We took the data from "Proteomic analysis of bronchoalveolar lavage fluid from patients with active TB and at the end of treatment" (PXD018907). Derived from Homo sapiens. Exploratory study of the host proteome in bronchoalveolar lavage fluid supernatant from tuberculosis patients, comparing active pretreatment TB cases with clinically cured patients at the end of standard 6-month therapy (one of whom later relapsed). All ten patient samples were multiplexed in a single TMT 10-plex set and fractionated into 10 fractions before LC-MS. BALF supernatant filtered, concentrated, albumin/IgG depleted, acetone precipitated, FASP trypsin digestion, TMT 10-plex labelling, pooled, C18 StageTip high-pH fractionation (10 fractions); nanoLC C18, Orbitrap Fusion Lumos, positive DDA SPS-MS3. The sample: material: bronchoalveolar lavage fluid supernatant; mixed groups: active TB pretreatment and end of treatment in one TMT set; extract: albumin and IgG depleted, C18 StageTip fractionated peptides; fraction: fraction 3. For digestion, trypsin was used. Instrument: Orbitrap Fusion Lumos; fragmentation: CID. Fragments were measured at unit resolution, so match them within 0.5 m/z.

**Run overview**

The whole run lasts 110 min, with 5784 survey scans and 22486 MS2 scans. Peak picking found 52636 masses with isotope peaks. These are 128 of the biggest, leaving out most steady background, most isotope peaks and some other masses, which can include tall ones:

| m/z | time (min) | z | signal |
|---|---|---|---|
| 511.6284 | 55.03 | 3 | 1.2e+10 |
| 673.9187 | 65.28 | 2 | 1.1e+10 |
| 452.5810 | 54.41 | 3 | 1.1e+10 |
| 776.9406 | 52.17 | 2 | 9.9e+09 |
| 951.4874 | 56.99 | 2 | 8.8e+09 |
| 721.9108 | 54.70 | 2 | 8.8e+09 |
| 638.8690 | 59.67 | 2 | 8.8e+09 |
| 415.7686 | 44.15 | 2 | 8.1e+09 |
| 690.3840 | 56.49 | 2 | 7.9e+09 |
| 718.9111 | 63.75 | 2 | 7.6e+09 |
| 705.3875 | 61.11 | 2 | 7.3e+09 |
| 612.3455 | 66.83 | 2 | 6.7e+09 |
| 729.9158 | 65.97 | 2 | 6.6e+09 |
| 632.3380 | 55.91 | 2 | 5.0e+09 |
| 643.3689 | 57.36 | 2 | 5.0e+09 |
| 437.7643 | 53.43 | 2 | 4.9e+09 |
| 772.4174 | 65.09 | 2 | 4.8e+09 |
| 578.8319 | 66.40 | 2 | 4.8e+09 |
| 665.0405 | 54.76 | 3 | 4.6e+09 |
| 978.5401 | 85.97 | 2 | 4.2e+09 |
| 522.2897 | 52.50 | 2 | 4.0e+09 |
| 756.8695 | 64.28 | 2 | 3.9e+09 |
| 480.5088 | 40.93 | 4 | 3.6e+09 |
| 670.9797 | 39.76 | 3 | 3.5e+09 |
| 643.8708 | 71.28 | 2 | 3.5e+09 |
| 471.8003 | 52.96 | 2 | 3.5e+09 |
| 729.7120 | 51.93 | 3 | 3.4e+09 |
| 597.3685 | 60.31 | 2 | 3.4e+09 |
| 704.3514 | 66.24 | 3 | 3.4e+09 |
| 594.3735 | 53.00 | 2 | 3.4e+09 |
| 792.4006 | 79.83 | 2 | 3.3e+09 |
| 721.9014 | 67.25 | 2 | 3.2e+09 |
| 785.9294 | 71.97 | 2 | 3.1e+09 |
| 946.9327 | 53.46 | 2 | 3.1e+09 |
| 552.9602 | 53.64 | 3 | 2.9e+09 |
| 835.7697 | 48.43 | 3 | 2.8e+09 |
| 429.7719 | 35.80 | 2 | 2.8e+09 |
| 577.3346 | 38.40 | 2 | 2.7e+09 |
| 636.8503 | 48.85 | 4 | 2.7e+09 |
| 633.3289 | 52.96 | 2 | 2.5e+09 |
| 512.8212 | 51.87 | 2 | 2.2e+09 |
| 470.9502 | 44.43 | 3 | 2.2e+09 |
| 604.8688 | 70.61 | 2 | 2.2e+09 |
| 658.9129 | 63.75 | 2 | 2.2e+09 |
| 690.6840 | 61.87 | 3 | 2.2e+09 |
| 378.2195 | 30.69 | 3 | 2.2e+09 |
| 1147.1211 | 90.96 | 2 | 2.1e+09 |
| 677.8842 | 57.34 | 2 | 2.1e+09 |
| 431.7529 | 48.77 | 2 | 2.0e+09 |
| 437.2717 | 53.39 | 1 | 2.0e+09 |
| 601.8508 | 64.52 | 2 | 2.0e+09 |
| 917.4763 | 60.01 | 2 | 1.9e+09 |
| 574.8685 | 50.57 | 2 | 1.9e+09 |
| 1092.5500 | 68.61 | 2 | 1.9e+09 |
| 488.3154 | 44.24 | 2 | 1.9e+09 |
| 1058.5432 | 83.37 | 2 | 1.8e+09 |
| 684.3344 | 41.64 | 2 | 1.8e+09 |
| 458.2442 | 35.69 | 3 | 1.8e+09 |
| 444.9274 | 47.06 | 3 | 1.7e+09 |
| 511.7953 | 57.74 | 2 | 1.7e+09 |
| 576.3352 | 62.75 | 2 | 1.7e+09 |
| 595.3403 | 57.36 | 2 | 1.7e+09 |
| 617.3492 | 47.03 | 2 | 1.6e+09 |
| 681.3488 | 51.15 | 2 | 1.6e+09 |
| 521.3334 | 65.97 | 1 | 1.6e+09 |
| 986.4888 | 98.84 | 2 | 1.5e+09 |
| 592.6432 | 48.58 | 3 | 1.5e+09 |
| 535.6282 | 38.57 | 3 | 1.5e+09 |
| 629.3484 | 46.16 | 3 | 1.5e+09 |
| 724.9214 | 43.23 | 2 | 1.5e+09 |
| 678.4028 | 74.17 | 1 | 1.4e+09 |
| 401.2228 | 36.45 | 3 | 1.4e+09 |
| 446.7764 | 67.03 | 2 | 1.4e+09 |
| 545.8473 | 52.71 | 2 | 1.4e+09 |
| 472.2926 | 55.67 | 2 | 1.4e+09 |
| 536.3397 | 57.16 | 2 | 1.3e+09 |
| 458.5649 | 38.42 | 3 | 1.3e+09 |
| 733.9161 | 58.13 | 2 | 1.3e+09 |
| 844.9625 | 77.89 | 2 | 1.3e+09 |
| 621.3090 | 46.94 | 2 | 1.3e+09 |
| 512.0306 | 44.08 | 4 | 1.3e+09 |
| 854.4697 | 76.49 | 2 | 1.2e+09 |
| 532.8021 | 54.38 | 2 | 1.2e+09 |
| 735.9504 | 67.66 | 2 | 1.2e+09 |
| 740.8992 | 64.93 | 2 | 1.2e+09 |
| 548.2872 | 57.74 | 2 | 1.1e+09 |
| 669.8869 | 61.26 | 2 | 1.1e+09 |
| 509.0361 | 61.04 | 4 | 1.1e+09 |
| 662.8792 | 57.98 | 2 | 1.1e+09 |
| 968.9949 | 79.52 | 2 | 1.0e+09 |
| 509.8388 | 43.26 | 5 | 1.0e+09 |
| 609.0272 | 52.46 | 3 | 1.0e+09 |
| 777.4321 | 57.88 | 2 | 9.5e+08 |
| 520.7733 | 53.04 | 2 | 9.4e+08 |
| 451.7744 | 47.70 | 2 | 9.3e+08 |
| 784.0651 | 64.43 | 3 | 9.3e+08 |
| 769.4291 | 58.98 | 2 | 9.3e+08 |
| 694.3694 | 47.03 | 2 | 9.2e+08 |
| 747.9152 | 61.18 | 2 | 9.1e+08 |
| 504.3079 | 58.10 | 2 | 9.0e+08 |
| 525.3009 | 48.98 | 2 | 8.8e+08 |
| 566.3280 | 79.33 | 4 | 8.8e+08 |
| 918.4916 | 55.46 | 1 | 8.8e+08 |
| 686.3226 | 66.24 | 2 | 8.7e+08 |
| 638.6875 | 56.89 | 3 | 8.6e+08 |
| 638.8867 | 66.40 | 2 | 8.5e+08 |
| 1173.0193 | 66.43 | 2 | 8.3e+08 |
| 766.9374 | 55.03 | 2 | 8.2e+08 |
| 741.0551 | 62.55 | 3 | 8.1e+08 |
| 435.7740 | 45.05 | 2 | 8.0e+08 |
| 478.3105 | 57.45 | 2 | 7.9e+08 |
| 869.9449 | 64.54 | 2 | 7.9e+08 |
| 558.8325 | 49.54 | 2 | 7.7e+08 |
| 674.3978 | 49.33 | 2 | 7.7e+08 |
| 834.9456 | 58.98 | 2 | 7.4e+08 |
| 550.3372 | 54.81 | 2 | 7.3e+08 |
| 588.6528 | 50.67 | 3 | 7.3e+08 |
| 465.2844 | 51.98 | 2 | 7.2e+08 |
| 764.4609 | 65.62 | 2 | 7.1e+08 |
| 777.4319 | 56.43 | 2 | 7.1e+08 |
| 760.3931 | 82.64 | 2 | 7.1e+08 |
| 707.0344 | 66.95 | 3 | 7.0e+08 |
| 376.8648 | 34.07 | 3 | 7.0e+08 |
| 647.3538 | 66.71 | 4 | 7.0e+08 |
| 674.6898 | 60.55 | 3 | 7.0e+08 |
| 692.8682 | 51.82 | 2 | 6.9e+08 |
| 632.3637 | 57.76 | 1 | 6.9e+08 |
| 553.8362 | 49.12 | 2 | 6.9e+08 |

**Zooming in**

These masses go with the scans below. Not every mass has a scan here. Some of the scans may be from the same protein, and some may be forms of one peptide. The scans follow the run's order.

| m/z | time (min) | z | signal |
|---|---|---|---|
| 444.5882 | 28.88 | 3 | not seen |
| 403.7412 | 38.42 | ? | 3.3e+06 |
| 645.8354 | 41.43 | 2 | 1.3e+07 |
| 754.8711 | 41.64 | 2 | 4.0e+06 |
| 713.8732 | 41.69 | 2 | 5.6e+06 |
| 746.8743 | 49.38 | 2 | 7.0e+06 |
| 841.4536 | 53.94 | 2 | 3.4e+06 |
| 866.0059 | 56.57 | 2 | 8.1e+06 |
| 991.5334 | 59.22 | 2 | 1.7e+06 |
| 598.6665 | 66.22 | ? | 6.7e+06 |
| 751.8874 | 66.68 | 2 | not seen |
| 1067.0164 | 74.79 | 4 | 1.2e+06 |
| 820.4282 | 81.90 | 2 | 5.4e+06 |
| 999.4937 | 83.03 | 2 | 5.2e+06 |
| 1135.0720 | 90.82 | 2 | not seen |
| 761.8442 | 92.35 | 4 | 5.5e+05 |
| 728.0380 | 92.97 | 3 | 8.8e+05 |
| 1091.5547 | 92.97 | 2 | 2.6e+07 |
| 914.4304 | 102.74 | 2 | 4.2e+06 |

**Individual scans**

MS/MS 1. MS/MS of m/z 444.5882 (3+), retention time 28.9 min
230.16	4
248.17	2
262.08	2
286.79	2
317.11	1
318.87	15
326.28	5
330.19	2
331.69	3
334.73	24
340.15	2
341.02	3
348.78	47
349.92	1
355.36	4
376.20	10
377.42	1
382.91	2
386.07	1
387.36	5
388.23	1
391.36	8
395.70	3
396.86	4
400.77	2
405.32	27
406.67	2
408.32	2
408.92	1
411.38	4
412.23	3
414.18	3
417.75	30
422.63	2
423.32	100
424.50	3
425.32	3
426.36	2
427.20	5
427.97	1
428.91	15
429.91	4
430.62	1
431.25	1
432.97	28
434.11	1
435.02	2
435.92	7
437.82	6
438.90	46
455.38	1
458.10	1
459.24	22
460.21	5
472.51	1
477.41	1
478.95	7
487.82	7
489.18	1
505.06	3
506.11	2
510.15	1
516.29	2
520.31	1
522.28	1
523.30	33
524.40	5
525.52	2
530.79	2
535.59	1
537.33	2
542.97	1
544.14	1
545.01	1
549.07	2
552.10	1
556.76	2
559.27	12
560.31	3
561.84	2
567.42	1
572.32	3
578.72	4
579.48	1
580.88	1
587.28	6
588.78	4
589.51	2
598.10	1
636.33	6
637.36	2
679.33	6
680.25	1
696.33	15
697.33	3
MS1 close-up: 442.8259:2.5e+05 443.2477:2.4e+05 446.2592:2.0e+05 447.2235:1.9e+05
Ion assignments: 376.20 [y1], 523.30 [y2], 636.33 [y3], 318.87 [y3^2], 334.73 [y6^3], 559.27 [b3], 696.33 [b4], 348.78 [b4^2], 405.32 [b5^2], 427.20 [b2-H2O], 438.90 [precursor-H2O^3], 524.40 [y2+i], 560.31 [b3+i], 637.36 [y3+i], 697.33 [b4+i]
Candidates:
1. (+229.16)-TNNHIM(+15.99)K(+229.16) | 0.95

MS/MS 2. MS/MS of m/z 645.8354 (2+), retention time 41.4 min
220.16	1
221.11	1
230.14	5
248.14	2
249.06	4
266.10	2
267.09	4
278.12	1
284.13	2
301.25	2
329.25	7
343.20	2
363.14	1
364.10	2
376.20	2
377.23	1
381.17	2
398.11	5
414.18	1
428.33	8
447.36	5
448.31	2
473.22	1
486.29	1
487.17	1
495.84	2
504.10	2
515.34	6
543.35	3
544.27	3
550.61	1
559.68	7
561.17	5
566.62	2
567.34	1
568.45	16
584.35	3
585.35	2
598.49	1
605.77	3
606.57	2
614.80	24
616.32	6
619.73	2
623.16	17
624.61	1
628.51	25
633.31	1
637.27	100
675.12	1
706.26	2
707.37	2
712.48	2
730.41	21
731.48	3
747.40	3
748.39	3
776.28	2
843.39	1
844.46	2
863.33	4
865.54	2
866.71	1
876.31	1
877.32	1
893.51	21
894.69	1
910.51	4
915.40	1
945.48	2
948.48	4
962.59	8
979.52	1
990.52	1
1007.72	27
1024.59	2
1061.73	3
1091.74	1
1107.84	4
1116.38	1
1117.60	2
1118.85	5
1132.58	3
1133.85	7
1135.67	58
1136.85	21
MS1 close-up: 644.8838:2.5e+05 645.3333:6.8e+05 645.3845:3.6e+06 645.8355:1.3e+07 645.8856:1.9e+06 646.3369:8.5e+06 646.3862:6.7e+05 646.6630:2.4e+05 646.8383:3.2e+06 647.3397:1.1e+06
Ion assignments: 398.11 [y3], 561.17 [y4], 863.33 [y7], 962.59 [y8], 329.25 [b1], 428.33 [b2], 515.34 [b3], 616.32 [b4], 730.41 [b5], 893.51 [b6], 1007.72 [b7], 1135.67 [b8], 266.10 [y2-H2O], 267.09 [y2-NH3], 1117.60 [b8-H2O], 865.54 [a6], 637.27 [precursor-H2O^2], 731.48 [b5+i], 894.69 [b6+i], 1136.85 [b8+i]
Candidates:
1. (+229.16)-VVSTNYNQH | 0.99

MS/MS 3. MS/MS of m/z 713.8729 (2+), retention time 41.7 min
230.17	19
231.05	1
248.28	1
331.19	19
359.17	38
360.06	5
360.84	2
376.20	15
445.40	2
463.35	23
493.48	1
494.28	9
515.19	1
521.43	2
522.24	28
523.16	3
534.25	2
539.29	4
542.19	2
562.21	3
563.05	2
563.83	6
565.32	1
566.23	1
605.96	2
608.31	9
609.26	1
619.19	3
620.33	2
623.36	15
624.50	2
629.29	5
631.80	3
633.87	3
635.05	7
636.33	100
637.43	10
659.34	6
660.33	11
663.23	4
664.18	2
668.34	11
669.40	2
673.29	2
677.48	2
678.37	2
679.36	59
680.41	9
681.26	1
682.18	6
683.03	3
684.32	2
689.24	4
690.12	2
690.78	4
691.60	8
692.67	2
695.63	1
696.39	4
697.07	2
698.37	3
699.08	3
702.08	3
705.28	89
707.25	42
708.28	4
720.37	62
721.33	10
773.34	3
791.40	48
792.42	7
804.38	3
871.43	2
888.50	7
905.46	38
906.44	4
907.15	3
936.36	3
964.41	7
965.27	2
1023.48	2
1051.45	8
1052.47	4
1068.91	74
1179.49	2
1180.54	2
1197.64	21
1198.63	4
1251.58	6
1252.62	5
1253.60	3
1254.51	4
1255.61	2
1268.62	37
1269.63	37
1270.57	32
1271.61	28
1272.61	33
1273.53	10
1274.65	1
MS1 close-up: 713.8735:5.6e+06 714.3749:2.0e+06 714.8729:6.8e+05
Ion assignments: 376.20 [y1], 463.35 [y2], 623.36 [y3], 720.37 [y4], 791.40 [y5], 905.46 [y6], 359.17 [b1], 522.24 [b2], 636.33 [b3], 707.25 [b4], 804.38 [b5], 964.41 [b6], 1051.45 [b7], 773.34 [y5-H2O], 888.50 [y6-NH3], 619.19 [b3-NH3], 689.24 [b4-H2O], 331.19 [a1], 494.28 [a2], 608.31 [a3], 1023.48 [a7], 705.28 [precursor-H2O^2], 360.06 [b1+i], 523.16 [b2+i], 624.50 [y3+i], 637.43 [b3+i], 690.12 [b4-H2O+i], 708.28 [b4+i], 721.33 [y4+i], 792.42 [y5+i], 906.44 [y6+i], 965.27 [b6+i], 1052.47 [b7+i]
Candidates:
1. (+229.16)-EYNAPC(+57.02)SK(+229.16) | 0.99

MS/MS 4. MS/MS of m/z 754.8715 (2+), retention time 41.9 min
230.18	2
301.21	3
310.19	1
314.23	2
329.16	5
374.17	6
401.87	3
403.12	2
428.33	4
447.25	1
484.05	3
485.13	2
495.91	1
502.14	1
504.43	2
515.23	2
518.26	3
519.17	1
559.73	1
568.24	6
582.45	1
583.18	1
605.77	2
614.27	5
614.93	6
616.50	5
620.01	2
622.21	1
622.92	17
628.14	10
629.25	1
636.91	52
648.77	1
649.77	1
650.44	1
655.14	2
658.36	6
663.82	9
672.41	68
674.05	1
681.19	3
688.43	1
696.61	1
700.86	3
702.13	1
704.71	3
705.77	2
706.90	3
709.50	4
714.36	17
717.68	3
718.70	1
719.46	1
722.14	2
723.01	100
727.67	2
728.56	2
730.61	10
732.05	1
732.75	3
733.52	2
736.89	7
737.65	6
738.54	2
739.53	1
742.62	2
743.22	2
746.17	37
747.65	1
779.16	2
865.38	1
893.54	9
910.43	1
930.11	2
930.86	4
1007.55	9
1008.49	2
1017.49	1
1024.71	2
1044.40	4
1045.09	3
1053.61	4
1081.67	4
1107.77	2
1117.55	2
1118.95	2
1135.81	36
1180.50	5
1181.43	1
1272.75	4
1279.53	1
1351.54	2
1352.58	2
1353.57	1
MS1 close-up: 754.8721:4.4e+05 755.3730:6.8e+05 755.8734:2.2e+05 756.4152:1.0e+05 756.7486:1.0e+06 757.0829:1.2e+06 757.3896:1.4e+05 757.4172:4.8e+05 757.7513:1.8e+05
Compared with scan 2, this peptide measures about 218.07 Da heavier. The peaks in common include that scan's b1, b2, b4, b5, b7 and b8. Moved by the same mass: that scan's y7 to 1081.67 (y9 here), y8 to 1180.50 (y10 here).
Ion assignments: 374.17 [y3], 1081.67 [y9], 1180.50 [y10], 329.16 [b1], 428.33 [b2], 616.50 [b4], 730.61 [b5], 1007.55 [b7], 1135.81 [b8], 1272.75 [b9], 636.91 [b9^2], 672.41 [b10^2], 628.14 [b9-H2O^2], 301.21 [a1], 663.82 [b10-H2O^2 or b10-NH3^2], 893.54 [b6 or y7], 746.17 [precursor-H2O^2], 1008.49 [b7+i], 1181.43 [y10+i]
Candidates:
1. (+229.16)-VVSTNYNQHAM(+15.99) | 0.99

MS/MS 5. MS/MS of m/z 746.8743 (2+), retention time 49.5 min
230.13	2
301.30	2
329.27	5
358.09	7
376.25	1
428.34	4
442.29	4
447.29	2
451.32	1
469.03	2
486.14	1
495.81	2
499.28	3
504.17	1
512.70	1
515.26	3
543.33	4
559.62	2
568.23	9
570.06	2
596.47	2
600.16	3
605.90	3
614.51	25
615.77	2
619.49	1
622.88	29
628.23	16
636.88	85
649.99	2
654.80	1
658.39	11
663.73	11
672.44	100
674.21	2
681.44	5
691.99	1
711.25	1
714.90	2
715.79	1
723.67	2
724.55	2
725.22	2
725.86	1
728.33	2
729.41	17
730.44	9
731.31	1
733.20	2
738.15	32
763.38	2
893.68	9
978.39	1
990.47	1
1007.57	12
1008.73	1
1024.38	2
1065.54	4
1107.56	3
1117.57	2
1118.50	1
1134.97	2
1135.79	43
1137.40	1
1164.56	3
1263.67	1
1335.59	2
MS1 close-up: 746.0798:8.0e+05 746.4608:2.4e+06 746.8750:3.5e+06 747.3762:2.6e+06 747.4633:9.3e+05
Relative to scan 4, the neutral mass is about 15.99 Da lighter. Recurring here: scan 4's b1, b2, b7, b8, b9^2 and b10^2. Shifted by that mass: that scan's y3 to 358.09, y9 to 1065.54, y10 to 1164.56.
Ion assignments: 358.09 [y3], 600.16 [y5], 1065.54 [y9], 1164.56 [y10], 329.27 [b1], 428.34 [b2], 515.26 [b3], 893.68 [b6], 1007.57 [b7], 1135.79 [b8], 636.88 [b9^2], 672.44 [b10^2], 1117.57 [b8-H2O], 1107.56 [a8], 738.15 [precursor-H2O^2], 1008.73 [b7+i]
Candidates:
1. (+229.16)-VVSTNYNQHAM | 0.99

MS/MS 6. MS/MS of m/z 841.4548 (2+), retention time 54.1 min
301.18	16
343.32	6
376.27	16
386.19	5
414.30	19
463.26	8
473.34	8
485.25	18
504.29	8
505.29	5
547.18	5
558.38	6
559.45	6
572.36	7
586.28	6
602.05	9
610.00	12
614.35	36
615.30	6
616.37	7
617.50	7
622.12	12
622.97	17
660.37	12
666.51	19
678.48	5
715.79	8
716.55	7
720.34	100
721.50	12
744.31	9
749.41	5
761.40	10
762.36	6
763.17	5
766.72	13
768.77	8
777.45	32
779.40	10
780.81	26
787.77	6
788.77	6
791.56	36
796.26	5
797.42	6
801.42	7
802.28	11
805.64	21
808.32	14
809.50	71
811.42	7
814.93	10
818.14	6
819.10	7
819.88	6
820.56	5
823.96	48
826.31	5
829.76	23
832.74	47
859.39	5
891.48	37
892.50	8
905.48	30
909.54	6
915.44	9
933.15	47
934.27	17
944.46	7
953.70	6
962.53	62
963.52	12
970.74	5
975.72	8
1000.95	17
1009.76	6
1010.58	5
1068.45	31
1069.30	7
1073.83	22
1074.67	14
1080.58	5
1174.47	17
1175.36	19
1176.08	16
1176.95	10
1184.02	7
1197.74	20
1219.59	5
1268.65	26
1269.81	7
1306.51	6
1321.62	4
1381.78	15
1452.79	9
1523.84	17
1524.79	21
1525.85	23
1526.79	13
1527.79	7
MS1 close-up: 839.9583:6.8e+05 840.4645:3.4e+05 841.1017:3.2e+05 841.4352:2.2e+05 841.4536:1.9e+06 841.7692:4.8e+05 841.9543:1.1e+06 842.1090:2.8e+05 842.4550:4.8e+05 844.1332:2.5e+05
Compared with scan 3, this peptide measures about 255.16 Da heavier. The peaks in common include that scan's y1, y2, y4, y5 and y6. Moved by the same mass: that scan's b1 to 614.35 (b4 here), b2 to 777.45 (b5 here), b3 to 891.48 (b6 here), b4 to 962.53 (b7 here), b6 to 1219.59 (b9 here).
Ion assignments: 376.27 [y1], 463.26 [y2], 720.34 [y4], 791.56 [y5], 905.48 [y6], 1068.45 [y7], 1197.74 [y8], 1268.65 [y9], 1381.78 [y10], 301.18 [b1], 414.30 [b2], 485.25 [b3], 614.35 [b4], 777.45 [b5], 891.48 [b6], 962.53 [b7], 1219.59 [b9], 1306.51 [b10], 944.46 [b7-H2O], 749.41 [a5], 832.74 [precursor-H2O^2], 615.30 [b4+i], 721.50 [y4+i], 892.50 [b6+i], 963.52 [b7+i], 1069.30 [y7+i], 1269.81 [y9+i]
Candidates:
1. (+229.16)-AIAEYNAPC(+57.02)SK(+229.16) | 0.99

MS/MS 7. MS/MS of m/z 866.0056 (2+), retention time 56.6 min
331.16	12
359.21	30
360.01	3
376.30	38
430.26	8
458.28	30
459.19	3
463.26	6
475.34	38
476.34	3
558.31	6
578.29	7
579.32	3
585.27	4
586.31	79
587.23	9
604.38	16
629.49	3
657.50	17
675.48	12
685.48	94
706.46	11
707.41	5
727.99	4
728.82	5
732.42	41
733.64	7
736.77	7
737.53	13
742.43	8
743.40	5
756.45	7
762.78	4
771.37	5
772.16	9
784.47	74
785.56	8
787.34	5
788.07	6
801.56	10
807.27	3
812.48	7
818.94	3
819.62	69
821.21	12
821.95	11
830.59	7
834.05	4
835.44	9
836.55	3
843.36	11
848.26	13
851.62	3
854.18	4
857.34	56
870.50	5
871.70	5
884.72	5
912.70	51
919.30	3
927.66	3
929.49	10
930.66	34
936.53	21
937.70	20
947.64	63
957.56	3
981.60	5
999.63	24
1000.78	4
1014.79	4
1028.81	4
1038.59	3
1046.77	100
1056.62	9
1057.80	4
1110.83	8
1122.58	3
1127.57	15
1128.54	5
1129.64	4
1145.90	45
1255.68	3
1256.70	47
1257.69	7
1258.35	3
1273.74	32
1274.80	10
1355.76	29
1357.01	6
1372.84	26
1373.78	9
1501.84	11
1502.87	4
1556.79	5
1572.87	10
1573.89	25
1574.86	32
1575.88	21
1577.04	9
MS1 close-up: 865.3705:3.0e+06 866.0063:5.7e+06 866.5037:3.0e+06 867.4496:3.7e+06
Ion assignments: 376.30 [y1], 586.31 [y3], 685.48 [y4], 784.47 [y5], 1028.81 [y7], 629.49 [y9^2], 1372.84 [y10], 359.21 [b1], 947.64 [b6], 1046.77 [b7], 1355.76 [b10], 558.31 [b3-NH3], 929.49 [b6-H2O], 1127.57 [b8-H2O], 331.16 [a1], 675.48 [a4], 857.34 [precursor-H2O^2], 360.01 [b1+i], 587.23 [y3+i], 785.56 [y5+i], 1373.78 [y10+i]
Candidates:
1. (+229.16)-EN(+0.98)TQPFVVLPK(+229.16) | 0.90
2. (+229.16)-EN(+0.98)TQPFVVPLK(+229.16) | 0.05

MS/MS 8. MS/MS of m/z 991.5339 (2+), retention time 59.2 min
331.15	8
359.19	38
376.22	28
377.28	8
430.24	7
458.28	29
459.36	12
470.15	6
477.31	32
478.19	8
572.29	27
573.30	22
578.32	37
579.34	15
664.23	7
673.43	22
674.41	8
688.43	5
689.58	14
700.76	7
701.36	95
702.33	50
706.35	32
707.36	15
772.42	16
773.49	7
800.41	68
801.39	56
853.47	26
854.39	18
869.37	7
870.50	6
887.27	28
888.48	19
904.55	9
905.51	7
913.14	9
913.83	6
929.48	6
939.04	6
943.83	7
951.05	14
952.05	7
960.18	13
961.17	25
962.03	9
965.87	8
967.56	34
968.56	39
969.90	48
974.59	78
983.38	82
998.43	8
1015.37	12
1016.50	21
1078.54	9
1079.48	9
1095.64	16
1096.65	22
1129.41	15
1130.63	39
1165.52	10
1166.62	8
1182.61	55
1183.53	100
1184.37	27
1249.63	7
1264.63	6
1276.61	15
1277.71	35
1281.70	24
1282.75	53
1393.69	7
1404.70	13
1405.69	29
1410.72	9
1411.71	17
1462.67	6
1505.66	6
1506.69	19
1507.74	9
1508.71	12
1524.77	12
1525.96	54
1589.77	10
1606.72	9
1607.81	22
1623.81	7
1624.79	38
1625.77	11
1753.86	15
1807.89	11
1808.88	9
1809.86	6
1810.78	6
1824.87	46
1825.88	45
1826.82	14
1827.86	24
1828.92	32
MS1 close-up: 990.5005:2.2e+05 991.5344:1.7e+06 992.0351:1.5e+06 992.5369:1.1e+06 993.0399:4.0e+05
Ion assignments: 376.22 [y1], 477.31 [y2], 578.32 [y3], 706.35 [y4], 853.47 [y5], 967.56 [y6], 1095.64 [y7], 1182.61 [y8], 1281.70 [y9], 1410.72 [y10], 1524.77 [y11], 1623.81 [y12], 359.19 [b1], 458.28 [b2], 572.29 [b3], 701.36 [b4], 800.41 [b5], 1015.37 [b7], 1129.41 [b8], 1276.61 [b9], 1404.70 [b10], 1505.66 [b11], 1606.72 [b12], 688.43 [y4-H2O], 1078.54 [y7-NH3], 1264.63 [y9-NH3], 1393.69 [y10-NH3], 869.37 [b6-H2O], 998.43 [b7-NH3], 1589.77 [b12-NH3], 331.15 [a1], 430.24 [a2], 673.43 [a4], 772.42 [a5], 377.28 [y1+i], 459.36 [b2+i], 478.19 [y2+i], 579.34 [y3+i], 702.33 [b4+i], 707.36 [y4+i], 854.39 [y5+i]
Candidates:
1. (+229.16)-EVNEVSQNFQTTK(+229.16) | 0.99

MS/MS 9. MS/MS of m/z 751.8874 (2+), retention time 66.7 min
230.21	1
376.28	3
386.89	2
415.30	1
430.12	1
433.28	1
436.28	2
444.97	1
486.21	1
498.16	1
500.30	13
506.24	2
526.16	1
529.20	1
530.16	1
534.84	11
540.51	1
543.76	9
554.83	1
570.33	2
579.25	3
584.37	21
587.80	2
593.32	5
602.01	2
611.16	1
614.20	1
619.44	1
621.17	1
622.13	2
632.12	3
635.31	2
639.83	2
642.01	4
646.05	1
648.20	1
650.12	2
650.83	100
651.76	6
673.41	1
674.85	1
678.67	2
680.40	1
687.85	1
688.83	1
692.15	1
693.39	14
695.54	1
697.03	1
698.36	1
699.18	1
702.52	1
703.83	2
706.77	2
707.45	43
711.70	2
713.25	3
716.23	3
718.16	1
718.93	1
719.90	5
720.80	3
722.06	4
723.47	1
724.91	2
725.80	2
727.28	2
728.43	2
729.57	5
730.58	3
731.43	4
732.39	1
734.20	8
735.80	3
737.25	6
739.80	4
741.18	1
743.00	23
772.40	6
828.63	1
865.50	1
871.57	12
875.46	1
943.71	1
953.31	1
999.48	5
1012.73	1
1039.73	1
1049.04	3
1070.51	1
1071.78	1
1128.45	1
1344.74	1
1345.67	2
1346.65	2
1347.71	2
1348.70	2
Ion assignments: 731.43 [y7], 772.40 [b4], 871.57 [b5], 999.48 [b6], 500.30 [b6^2], 543.76 [b7^2], 650.83 [b9^2], 707.45 [b10^2], 534.84 [b7-H2O^2], 584.37 [b8-H2O^2], 743.00 [precursor-H2O^2], 732.39 [y7+i]
Candidates:
1. (+229.16)-FEEHVQSVDIA | 0.99

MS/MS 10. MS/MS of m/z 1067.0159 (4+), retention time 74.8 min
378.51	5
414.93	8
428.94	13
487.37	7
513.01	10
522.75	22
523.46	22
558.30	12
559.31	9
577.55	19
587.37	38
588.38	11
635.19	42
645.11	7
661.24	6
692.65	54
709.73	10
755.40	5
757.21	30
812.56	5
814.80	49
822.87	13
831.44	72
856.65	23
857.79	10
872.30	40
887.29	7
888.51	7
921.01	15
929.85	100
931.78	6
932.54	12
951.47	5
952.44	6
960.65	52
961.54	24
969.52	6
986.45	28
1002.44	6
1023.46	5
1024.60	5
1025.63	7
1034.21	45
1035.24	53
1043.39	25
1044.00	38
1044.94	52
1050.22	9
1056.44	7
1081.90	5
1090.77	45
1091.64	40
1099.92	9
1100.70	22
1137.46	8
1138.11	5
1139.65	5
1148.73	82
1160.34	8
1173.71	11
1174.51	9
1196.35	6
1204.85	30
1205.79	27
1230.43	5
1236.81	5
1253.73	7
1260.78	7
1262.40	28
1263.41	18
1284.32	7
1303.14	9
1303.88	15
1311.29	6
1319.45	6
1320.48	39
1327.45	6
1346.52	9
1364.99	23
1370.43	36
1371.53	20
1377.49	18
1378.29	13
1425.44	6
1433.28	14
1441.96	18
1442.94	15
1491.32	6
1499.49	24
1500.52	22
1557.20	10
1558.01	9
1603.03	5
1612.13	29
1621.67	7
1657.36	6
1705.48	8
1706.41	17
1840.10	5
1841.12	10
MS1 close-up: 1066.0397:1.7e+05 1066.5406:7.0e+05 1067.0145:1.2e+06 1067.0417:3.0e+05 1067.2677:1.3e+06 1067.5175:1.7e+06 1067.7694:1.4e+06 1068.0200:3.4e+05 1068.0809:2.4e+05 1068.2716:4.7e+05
Ion assignments: 487.37 [y4], 558.30 [y5], 1044.94 [y7], 522.75 [y7^2], 645.11 [y9^2], 960.65 [y15^2], 1034.21 [y16^2], 1090.77 [y17^2], 1204.85 [y19^2], 1262.40 [y20^2], 1377.49 [y22^2], 1441.96 [y23^2], 1499.49 [y24^2], 1705.48 [y28^2], 1137.46 [y28^3], 587.37 [b1], 755.40 [b3], 378.51 [b3^2], 856.65 [b4], 428.94 [b4^2], 513.01 [b6^2], 577.55 [b7^2], 635.19 [b8^2], 692.65 [b9^2], 757.21 [b10^2], 814.80 [b11^2], 872.30 [b12^2], 929.85 [b13^2], 986.45 [b14^2], 1043.39 [b15^2], 1099.92 [b16^2], 1173.71 [b17^2], 1303.14 [b20^2], 588.38 [b1+i], 857.79 [b4+i]
Candidates:
1. (+229.16)-K(+229.16)PATPAEDDEDDDIDLFGSDNEEEDK(+229.16)EAAQLR | 0.99

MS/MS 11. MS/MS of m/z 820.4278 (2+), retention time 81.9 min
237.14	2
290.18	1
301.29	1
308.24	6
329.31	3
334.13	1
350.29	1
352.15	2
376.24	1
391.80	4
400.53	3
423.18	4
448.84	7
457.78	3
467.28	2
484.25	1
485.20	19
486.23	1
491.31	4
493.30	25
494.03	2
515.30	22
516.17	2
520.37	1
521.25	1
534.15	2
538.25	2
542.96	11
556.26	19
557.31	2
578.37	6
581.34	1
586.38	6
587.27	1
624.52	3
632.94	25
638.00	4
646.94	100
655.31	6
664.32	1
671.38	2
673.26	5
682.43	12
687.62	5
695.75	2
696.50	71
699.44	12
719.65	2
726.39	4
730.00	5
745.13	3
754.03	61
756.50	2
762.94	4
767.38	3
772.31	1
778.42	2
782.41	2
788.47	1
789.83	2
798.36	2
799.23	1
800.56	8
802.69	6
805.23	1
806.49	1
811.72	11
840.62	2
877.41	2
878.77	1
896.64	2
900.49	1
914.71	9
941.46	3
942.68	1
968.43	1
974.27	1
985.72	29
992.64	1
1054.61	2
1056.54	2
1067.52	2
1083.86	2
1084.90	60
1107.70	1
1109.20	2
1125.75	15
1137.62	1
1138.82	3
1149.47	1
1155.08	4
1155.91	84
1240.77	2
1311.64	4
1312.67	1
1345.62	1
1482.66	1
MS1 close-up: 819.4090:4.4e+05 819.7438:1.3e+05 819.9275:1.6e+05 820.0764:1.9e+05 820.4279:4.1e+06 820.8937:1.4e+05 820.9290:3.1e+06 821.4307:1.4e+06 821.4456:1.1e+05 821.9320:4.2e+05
Ion assignments: 485.20 [y4], 556.26 [y5], 655.31 [y6], 726.39 [y7], 941.46 [y9], 1125.75 [y11], 1311.64 [y13], 329.31 [b1], 400.53 [b2], 515.30 [b3], 586.38 [b4], 699.44 [b5], 800.56 [b6], 914.71 [b7], 985.72 [b8], 1084.90 [b9], 1155.91 [b10], 646.94 [b11^2], 696.50 [b12^2], 754.03 [b13^2], 467.28 [y4-H2O], 682.43 [b5-NH3], 782.41 [b6-H2O], 1138.82 [b10-NH3], 811.72 [precursor-H2O^2], 486.23 [y4+i], 516.17 [b3+i], 557.31 [y5+i], 587.27 [b4+i], 1312.67 [y13+i]
Candidates:
1. (+229.16)-VADALTNAVAHVDD | 0.99

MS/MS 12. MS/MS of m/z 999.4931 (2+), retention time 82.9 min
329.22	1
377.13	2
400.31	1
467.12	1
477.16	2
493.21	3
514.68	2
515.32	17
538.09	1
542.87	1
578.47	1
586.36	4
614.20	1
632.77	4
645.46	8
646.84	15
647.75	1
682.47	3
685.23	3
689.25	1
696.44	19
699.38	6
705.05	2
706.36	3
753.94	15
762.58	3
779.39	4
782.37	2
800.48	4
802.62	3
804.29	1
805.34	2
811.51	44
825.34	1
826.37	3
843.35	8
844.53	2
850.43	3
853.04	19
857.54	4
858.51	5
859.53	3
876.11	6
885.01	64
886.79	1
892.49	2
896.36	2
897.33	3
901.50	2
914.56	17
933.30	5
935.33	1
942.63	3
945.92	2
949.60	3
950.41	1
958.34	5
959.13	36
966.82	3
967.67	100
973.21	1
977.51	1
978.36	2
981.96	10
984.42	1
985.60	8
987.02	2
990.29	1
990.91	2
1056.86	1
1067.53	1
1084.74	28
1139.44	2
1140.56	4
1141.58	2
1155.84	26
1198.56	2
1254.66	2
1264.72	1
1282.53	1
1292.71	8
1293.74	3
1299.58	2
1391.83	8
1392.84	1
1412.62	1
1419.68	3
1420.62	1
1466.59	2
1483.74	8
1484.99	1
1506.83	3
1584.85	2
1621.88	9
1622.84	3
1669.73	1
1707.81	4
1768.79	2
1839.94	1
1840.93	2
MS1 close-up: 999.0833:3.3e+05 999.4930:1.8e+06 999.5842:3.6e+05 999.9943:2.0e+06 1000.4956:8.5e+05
Relative to scan 11, the neutral mass is about 358.13 Da heavier. The peaks in common include that scan's b6, b7, b8, b9, b10, b11^2, b12^2 and b13^2. Shifted by that mass: scan 11's y4 to 843.35 (y7 here), y9 to 1299.58 (y12 here), y11 to 1483.74 (y14 here).
Ion assignments: 377.13 [y3], 706.36 [y6], 843.35 [y7], 1198.56 [y11], 1299.58 [y12], 1483.74 [y14], 515.32 [b3], 586.36 [b4], 699.38 [b5], 800.48 [b6], 914.56 [b7], 985.60 [b8], 1084.74 [b9], 1155.84 [b10], 1292.71 [b11], 646.84 [b11^2], 1391.83 [b12], 696.44 [b12^2], 1506.83 [b13], 753.94 [b13^2], 1621.88 [b14], 811.51 [b14^2], 885.01 [b15^2], 896.36 [y8-H2O], 897.33 [y8-NH3], 682.47 [b5-NH3], 967.67 [b8-H2O], 844.53 [y7+i], 1293.74 [b11+i], 1392.84 [b12+i], 1622.84 [b14+i]
Candidates:
1. (+229.16)-VADALTNAVAHVDDM(+15.99)PN | 0.99

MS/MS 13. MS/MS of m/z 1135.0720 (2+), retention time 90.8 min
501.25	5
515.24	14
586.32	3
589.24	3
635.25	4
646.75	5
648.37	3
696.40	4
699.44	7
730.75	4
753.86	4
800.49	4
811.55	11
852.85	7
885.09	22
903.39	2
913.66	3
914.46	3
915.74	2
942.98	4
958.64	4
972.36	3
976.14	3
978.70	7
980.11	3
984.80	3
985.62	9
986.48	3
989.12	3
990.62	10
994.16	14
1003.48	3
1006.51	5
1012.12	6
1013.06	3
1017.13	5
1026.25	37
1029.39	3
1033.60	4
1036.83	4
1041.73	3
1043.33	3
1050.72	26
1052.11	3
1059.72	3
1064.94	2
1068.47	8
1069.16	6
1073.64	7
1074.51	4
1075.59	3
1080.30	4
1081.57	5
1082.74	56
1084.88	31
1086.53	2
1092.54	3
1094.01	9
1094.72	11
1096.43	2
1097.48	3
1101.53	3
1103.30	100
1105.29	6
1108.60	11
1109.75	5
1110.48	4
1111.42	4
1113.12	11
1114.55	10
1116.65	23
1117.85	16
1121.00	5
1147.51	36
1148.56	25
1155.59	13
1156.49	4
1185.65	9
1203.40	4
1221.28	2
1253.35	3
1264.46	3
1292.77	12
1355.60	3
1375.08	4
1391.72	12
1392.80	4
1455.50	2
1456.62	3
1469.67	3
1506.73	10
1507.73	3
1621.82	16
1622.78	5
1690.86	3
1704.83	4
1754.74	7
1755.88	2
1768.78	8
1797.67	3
Against scan 12, this peptide measures about 271.16 Da heavier. Recurring here: scan 12's b9, b10, b11, b12, b13, b14, b14^2 and b15^2. Shifted by that mass: scan 12's y3 to 648.37 (y6 here), y7 to 1114.55 (y10 here), y11 to 1469.67 (y14 here), y14 to 1754.74 (y17 here).
Ion assignments: 501.25 [y5], 648.37 [y6], 1114.55 [y10], 1185.65 [y11], 1355.60 [y13], 1469.67 [y14], 1754.74 [y17], 515.24 [b3], 586.32 [b4], 699.44 [b5], 800.49 [b6], 914.46 [b7], 985.62 [b8], 1084.88 [b9], 1155.59 [b10], 1292.77 [b11], 1391.72 [b12], 1506.73 [b13], 1621.82 [b14], 811.55 [b14^2], 1768.78 [b15], 885.09 [b15^2], 990.62 [b17^2], 1026.25 [b18^2], 1082.74 [b19^2], 1096.43 [y10-H2O], 1097.48 [y10-NH3], 986.48 [b8+i], 1156.49 [b10+i], 1392.80 [b12+i], 1507.73 [b13+i], 1622.78 [b14+i], 1755.88 [y17+i]
Candidates:
1. (+229.16)-VADALTNAVAHVDDM(+15.99)PNALS | 0.99

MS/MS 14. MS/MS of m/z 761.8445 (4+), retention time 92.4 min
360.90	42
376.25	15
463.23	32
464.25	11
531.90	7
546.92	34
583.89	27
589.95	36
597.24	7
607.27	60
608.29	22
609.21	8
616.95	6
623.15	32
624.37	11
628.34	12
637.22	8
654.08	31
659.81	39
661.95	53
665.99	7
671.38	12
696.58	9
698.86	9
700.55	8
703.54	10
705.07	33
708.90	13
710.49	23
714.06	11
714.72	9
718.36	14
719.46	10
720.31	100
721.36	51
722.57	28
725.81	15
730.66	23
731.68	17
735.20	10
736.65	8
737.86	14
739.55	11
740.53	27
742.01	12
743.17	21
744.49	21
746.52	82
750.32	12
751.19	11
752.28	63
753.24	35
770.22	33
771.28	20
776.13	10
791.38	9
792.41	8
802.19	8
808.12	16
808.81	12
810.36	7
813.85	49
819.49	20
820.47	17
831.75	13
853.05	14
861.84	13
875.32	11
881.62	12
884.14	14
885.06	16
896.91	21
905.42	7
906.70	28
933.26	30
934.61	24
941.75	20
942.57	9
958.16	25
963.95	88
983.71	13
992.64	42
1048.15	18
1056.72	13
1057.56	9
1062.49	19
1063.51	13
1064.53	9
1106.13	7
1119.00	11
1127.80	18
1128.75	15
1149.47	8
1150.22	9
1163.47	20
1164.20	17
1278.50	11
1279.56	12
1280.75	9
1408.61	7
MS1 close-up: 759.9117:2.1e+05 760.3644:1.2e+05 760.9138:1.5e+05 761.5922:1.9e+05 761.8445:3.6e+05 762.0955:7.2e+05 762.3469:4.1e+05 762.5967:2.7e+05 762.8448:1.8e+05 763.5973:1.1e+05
Relative to scan 6, this peptide measures about 1362.45 Da heavier. The peaks in common include scan 6's y1, y2, y4 and y5.
Ion assignments: 376.25 [y1], 463.23 [y2], 623.15 [y3], 720.31 [y4], 360.90 [y4^2], 791.38 [y5], 710.49 [y10^2], 819.49 [y12^2], 884.14 [y13^2], 1056.72 [y16^2], 607.27 [b3], 770.22 [b4], 933.26 [b5], 1062.49 [b6], 531.90 [b6^2], 1163.47 [b7], 1278.50 [b8], 813.85 [b11^2], 810.36 [y12-H2O^2], 752.28 [b4-H2O], 608.29 [b3+i], 721.36 [y4+i], 753.24 [b4-H2O+i], 771.28 [b4+i], 1063.51 [b6+i]
Candidates:
1. (+229.16)-VYDYYETDEFAIAEYNAPC(+57.02)SK(+229.16) and a calcium ion in place of two protons (+37.947 Da), position not fixed by the fragments | 0.90

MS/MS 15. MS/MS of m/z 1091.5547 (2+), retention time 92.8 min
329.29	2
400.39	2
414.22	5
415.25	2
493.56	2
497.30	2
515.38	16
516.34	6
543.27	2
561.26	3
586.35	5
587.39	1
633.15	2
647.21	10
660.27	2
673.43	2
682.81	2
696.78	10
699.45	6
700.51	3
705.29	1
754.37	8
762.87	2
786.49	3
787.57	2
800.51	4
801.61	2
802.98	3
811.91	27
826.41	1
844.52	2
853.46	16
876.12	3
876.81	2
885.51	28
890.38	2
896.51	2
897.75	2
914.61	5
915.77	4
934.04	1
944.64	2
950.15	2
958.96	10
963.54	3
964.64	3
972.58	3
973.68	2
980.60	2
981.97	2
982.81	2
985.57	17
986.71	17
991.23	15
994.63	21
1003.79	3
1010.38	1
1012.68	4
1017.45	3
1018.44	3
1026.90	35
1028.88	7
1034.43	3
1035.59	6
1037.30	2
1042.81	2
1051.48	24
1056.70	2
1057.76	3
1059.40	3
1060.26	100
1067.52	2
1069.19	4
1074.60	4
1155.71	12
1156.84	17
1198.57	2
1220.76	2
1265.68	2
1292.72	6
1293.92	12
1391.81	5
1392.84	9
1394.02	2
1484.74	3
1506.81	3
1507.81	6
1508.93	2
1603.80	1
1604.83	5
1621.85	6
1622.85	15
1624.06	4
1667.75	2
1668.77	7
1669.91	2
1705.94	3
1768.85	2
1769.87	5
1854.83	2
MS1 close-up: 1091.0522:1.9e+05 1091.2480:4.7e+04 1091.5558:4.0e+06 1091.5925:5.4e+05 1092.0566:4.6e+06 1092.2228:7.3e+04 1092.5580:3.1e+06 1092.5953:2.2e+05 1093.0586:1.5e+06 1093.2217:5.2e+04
Compared with scan 13, the neutral mass is about 87.03 Da lighter. The peaks in common include that scan's b7, b8, b10, b11, b12, b13, b14 and b14^2. Moved by the same mass: scan 13's y5 to 414.22 (y4 here), y6 to 561.26 (y5 here), y17 to 1667.75 (y16 here).
Ion assignments: 414.22 [y4], 561.26 [y5], 1667.75 [y16], 515.38 [b3], 586.35 [b4], 699.45 [b5], 800.51 [b6], 914.61 [b7], 985.57 [b8], 1155.71 [b10], 1292.72 [b11], 647.21 [b11^2], 1391.81 [b12], 696.78 [b12^2], 1506.81 [b13], 1621.85 [b14], 811.91 [b14^2], 497.30 [b3-H2O], 1067.52 [b9-NH3], 1604.83 [b14-NH3], 1056.70 [a9], 415.25 [y4+i], 516.34 [b3+i], 587.39 [b4+i], 700.51 [b5+i], 801.61 [b6+i], 915.77 [b7+i]
Candidates:
1. (+229.16)-VADALTNAVAHVDDM(+15.99)PNAL | 0.99

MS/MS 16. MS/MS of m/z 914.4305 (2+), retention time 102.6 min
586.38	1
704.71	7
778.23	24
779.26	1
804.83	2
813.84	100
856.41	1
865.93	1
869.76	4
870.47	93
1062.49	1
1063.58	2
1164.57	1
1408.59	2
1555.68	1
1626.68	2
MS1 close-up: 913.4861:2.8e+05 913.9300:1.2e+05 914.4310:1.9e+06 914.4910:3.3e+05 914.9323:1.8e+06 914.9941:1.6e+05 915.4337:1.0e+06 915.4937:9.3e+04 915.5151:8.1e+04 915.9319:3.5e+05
Ion assignments: 1062.49 [b6]
Candidates:
1. (+229.16)-VYDYYETDEFAIA | 0.60
2. anything else | 0.40

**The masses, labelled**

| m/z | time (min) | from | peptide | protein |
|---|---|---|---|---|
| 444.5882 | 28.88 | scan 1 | (+229.16)-TNNHIM(+15.99)K(+229.16) | SERPIND1 |
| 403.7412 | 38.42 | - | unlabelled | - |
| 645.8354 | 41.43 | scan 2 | (+229.16)-VVSTNYNQH | LCN2 |
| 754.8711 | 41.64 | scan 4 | (+229.16)-VVSTNYNQHAM(+15.99) | LCN2 |
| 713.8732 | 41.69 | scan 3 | (+229.16)-EYNAPC(+57.02)SK(+229.16) | A2M |
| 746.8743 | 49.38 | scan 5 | (+229.16)-VVSTNYNQHAM | LCN2 |
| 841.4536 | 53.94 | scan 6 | (+229.16)-AIAEYNAPC(+57.02)SK(+229.16) | A2M |
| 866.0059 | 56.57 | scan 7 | (+229.16)-EN(+0.98)TQPFVVLPK(+229.16) | NIBAN1 |
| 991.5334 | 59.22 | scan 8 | (+229.16)-EVNEVSQNFQTTK(+229.16) | NIBAN1 |
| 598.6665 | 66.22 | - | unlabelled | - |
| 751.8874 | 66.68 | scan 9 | (+229.16)-FEEHVQSVDIA | EEF1D |
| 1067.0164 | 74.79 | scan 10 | (+229.16)-K(+229.16)PATPAEDDEDDDIDLFGSDNEEEDK(+229.16)EAAQLR | EEF1D |
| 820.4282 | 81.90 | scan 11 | (+229.16)-VADALTNAVAHVDD | HBA1 (or a close relative) |
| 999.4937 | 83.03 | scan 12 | (+229.16)-VADALTNAVAHVDDM(+15.99)PN | HBA1 (or a close relative) |
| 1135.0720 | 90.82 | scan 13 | (+229.16)-VADALTNAVAHVDDM(+15.99)PNALS | HBA1 (or a close relative) |
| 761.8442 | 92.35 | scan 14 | (+229.16)-VYDYYETDEFAIAEYNAPC(+57.02)SK(+229.16), carrying a calcium ion in place of two protons (+37.947 Da) at an undetermined site | A2M |
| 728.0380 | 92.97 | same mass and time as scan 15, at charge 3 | (+229.16)-VADALTNAVAHVDDM(+15.99)PNAL | HBA1 (or a close relative) |
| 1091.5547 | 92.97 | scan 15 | (+229.16)-VADALTNAVAHVDDM(+15.99)PNAL | HBA1 (or a close relative) |
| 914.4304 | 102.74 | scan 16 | (+229.16)-VYDYYETDEFAIA (uncertain) | A2M, if the peptide is right |

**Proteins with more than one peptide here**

- Scans 2, 4 and 5: 2 peptides of Neutrophil gelatinase-associated lipocalin (LCN2, P80188). These scans cover residues 130-140 of its 198 residues.
- Scans 3, 6 and 14: 3 peptides of Alpha-2-macroglobulin (A2M, P01023). These scans cover residues 1449-1469 of its 1474 residues. Scan 16 may belong here too.
- Scans 7 and 8: 2 peptides of Protein Niban 1 (NIBAN1, Q9BZQ8). These scans cover residues 150-160 and 372-384 of its 928 residues.
- Scans 9 and 10: 2 peptides of Elongation factor 1-delta (EEF1D, P29692). These scans cover residues 144-175 and 266-276 of its 281 residues.
- Scans 11, 12, 13 and 15: 4 peptides of Hemoglobin subunit alpha (HBA1, P69905). These scans cover residues 63-82 of its 142 residues.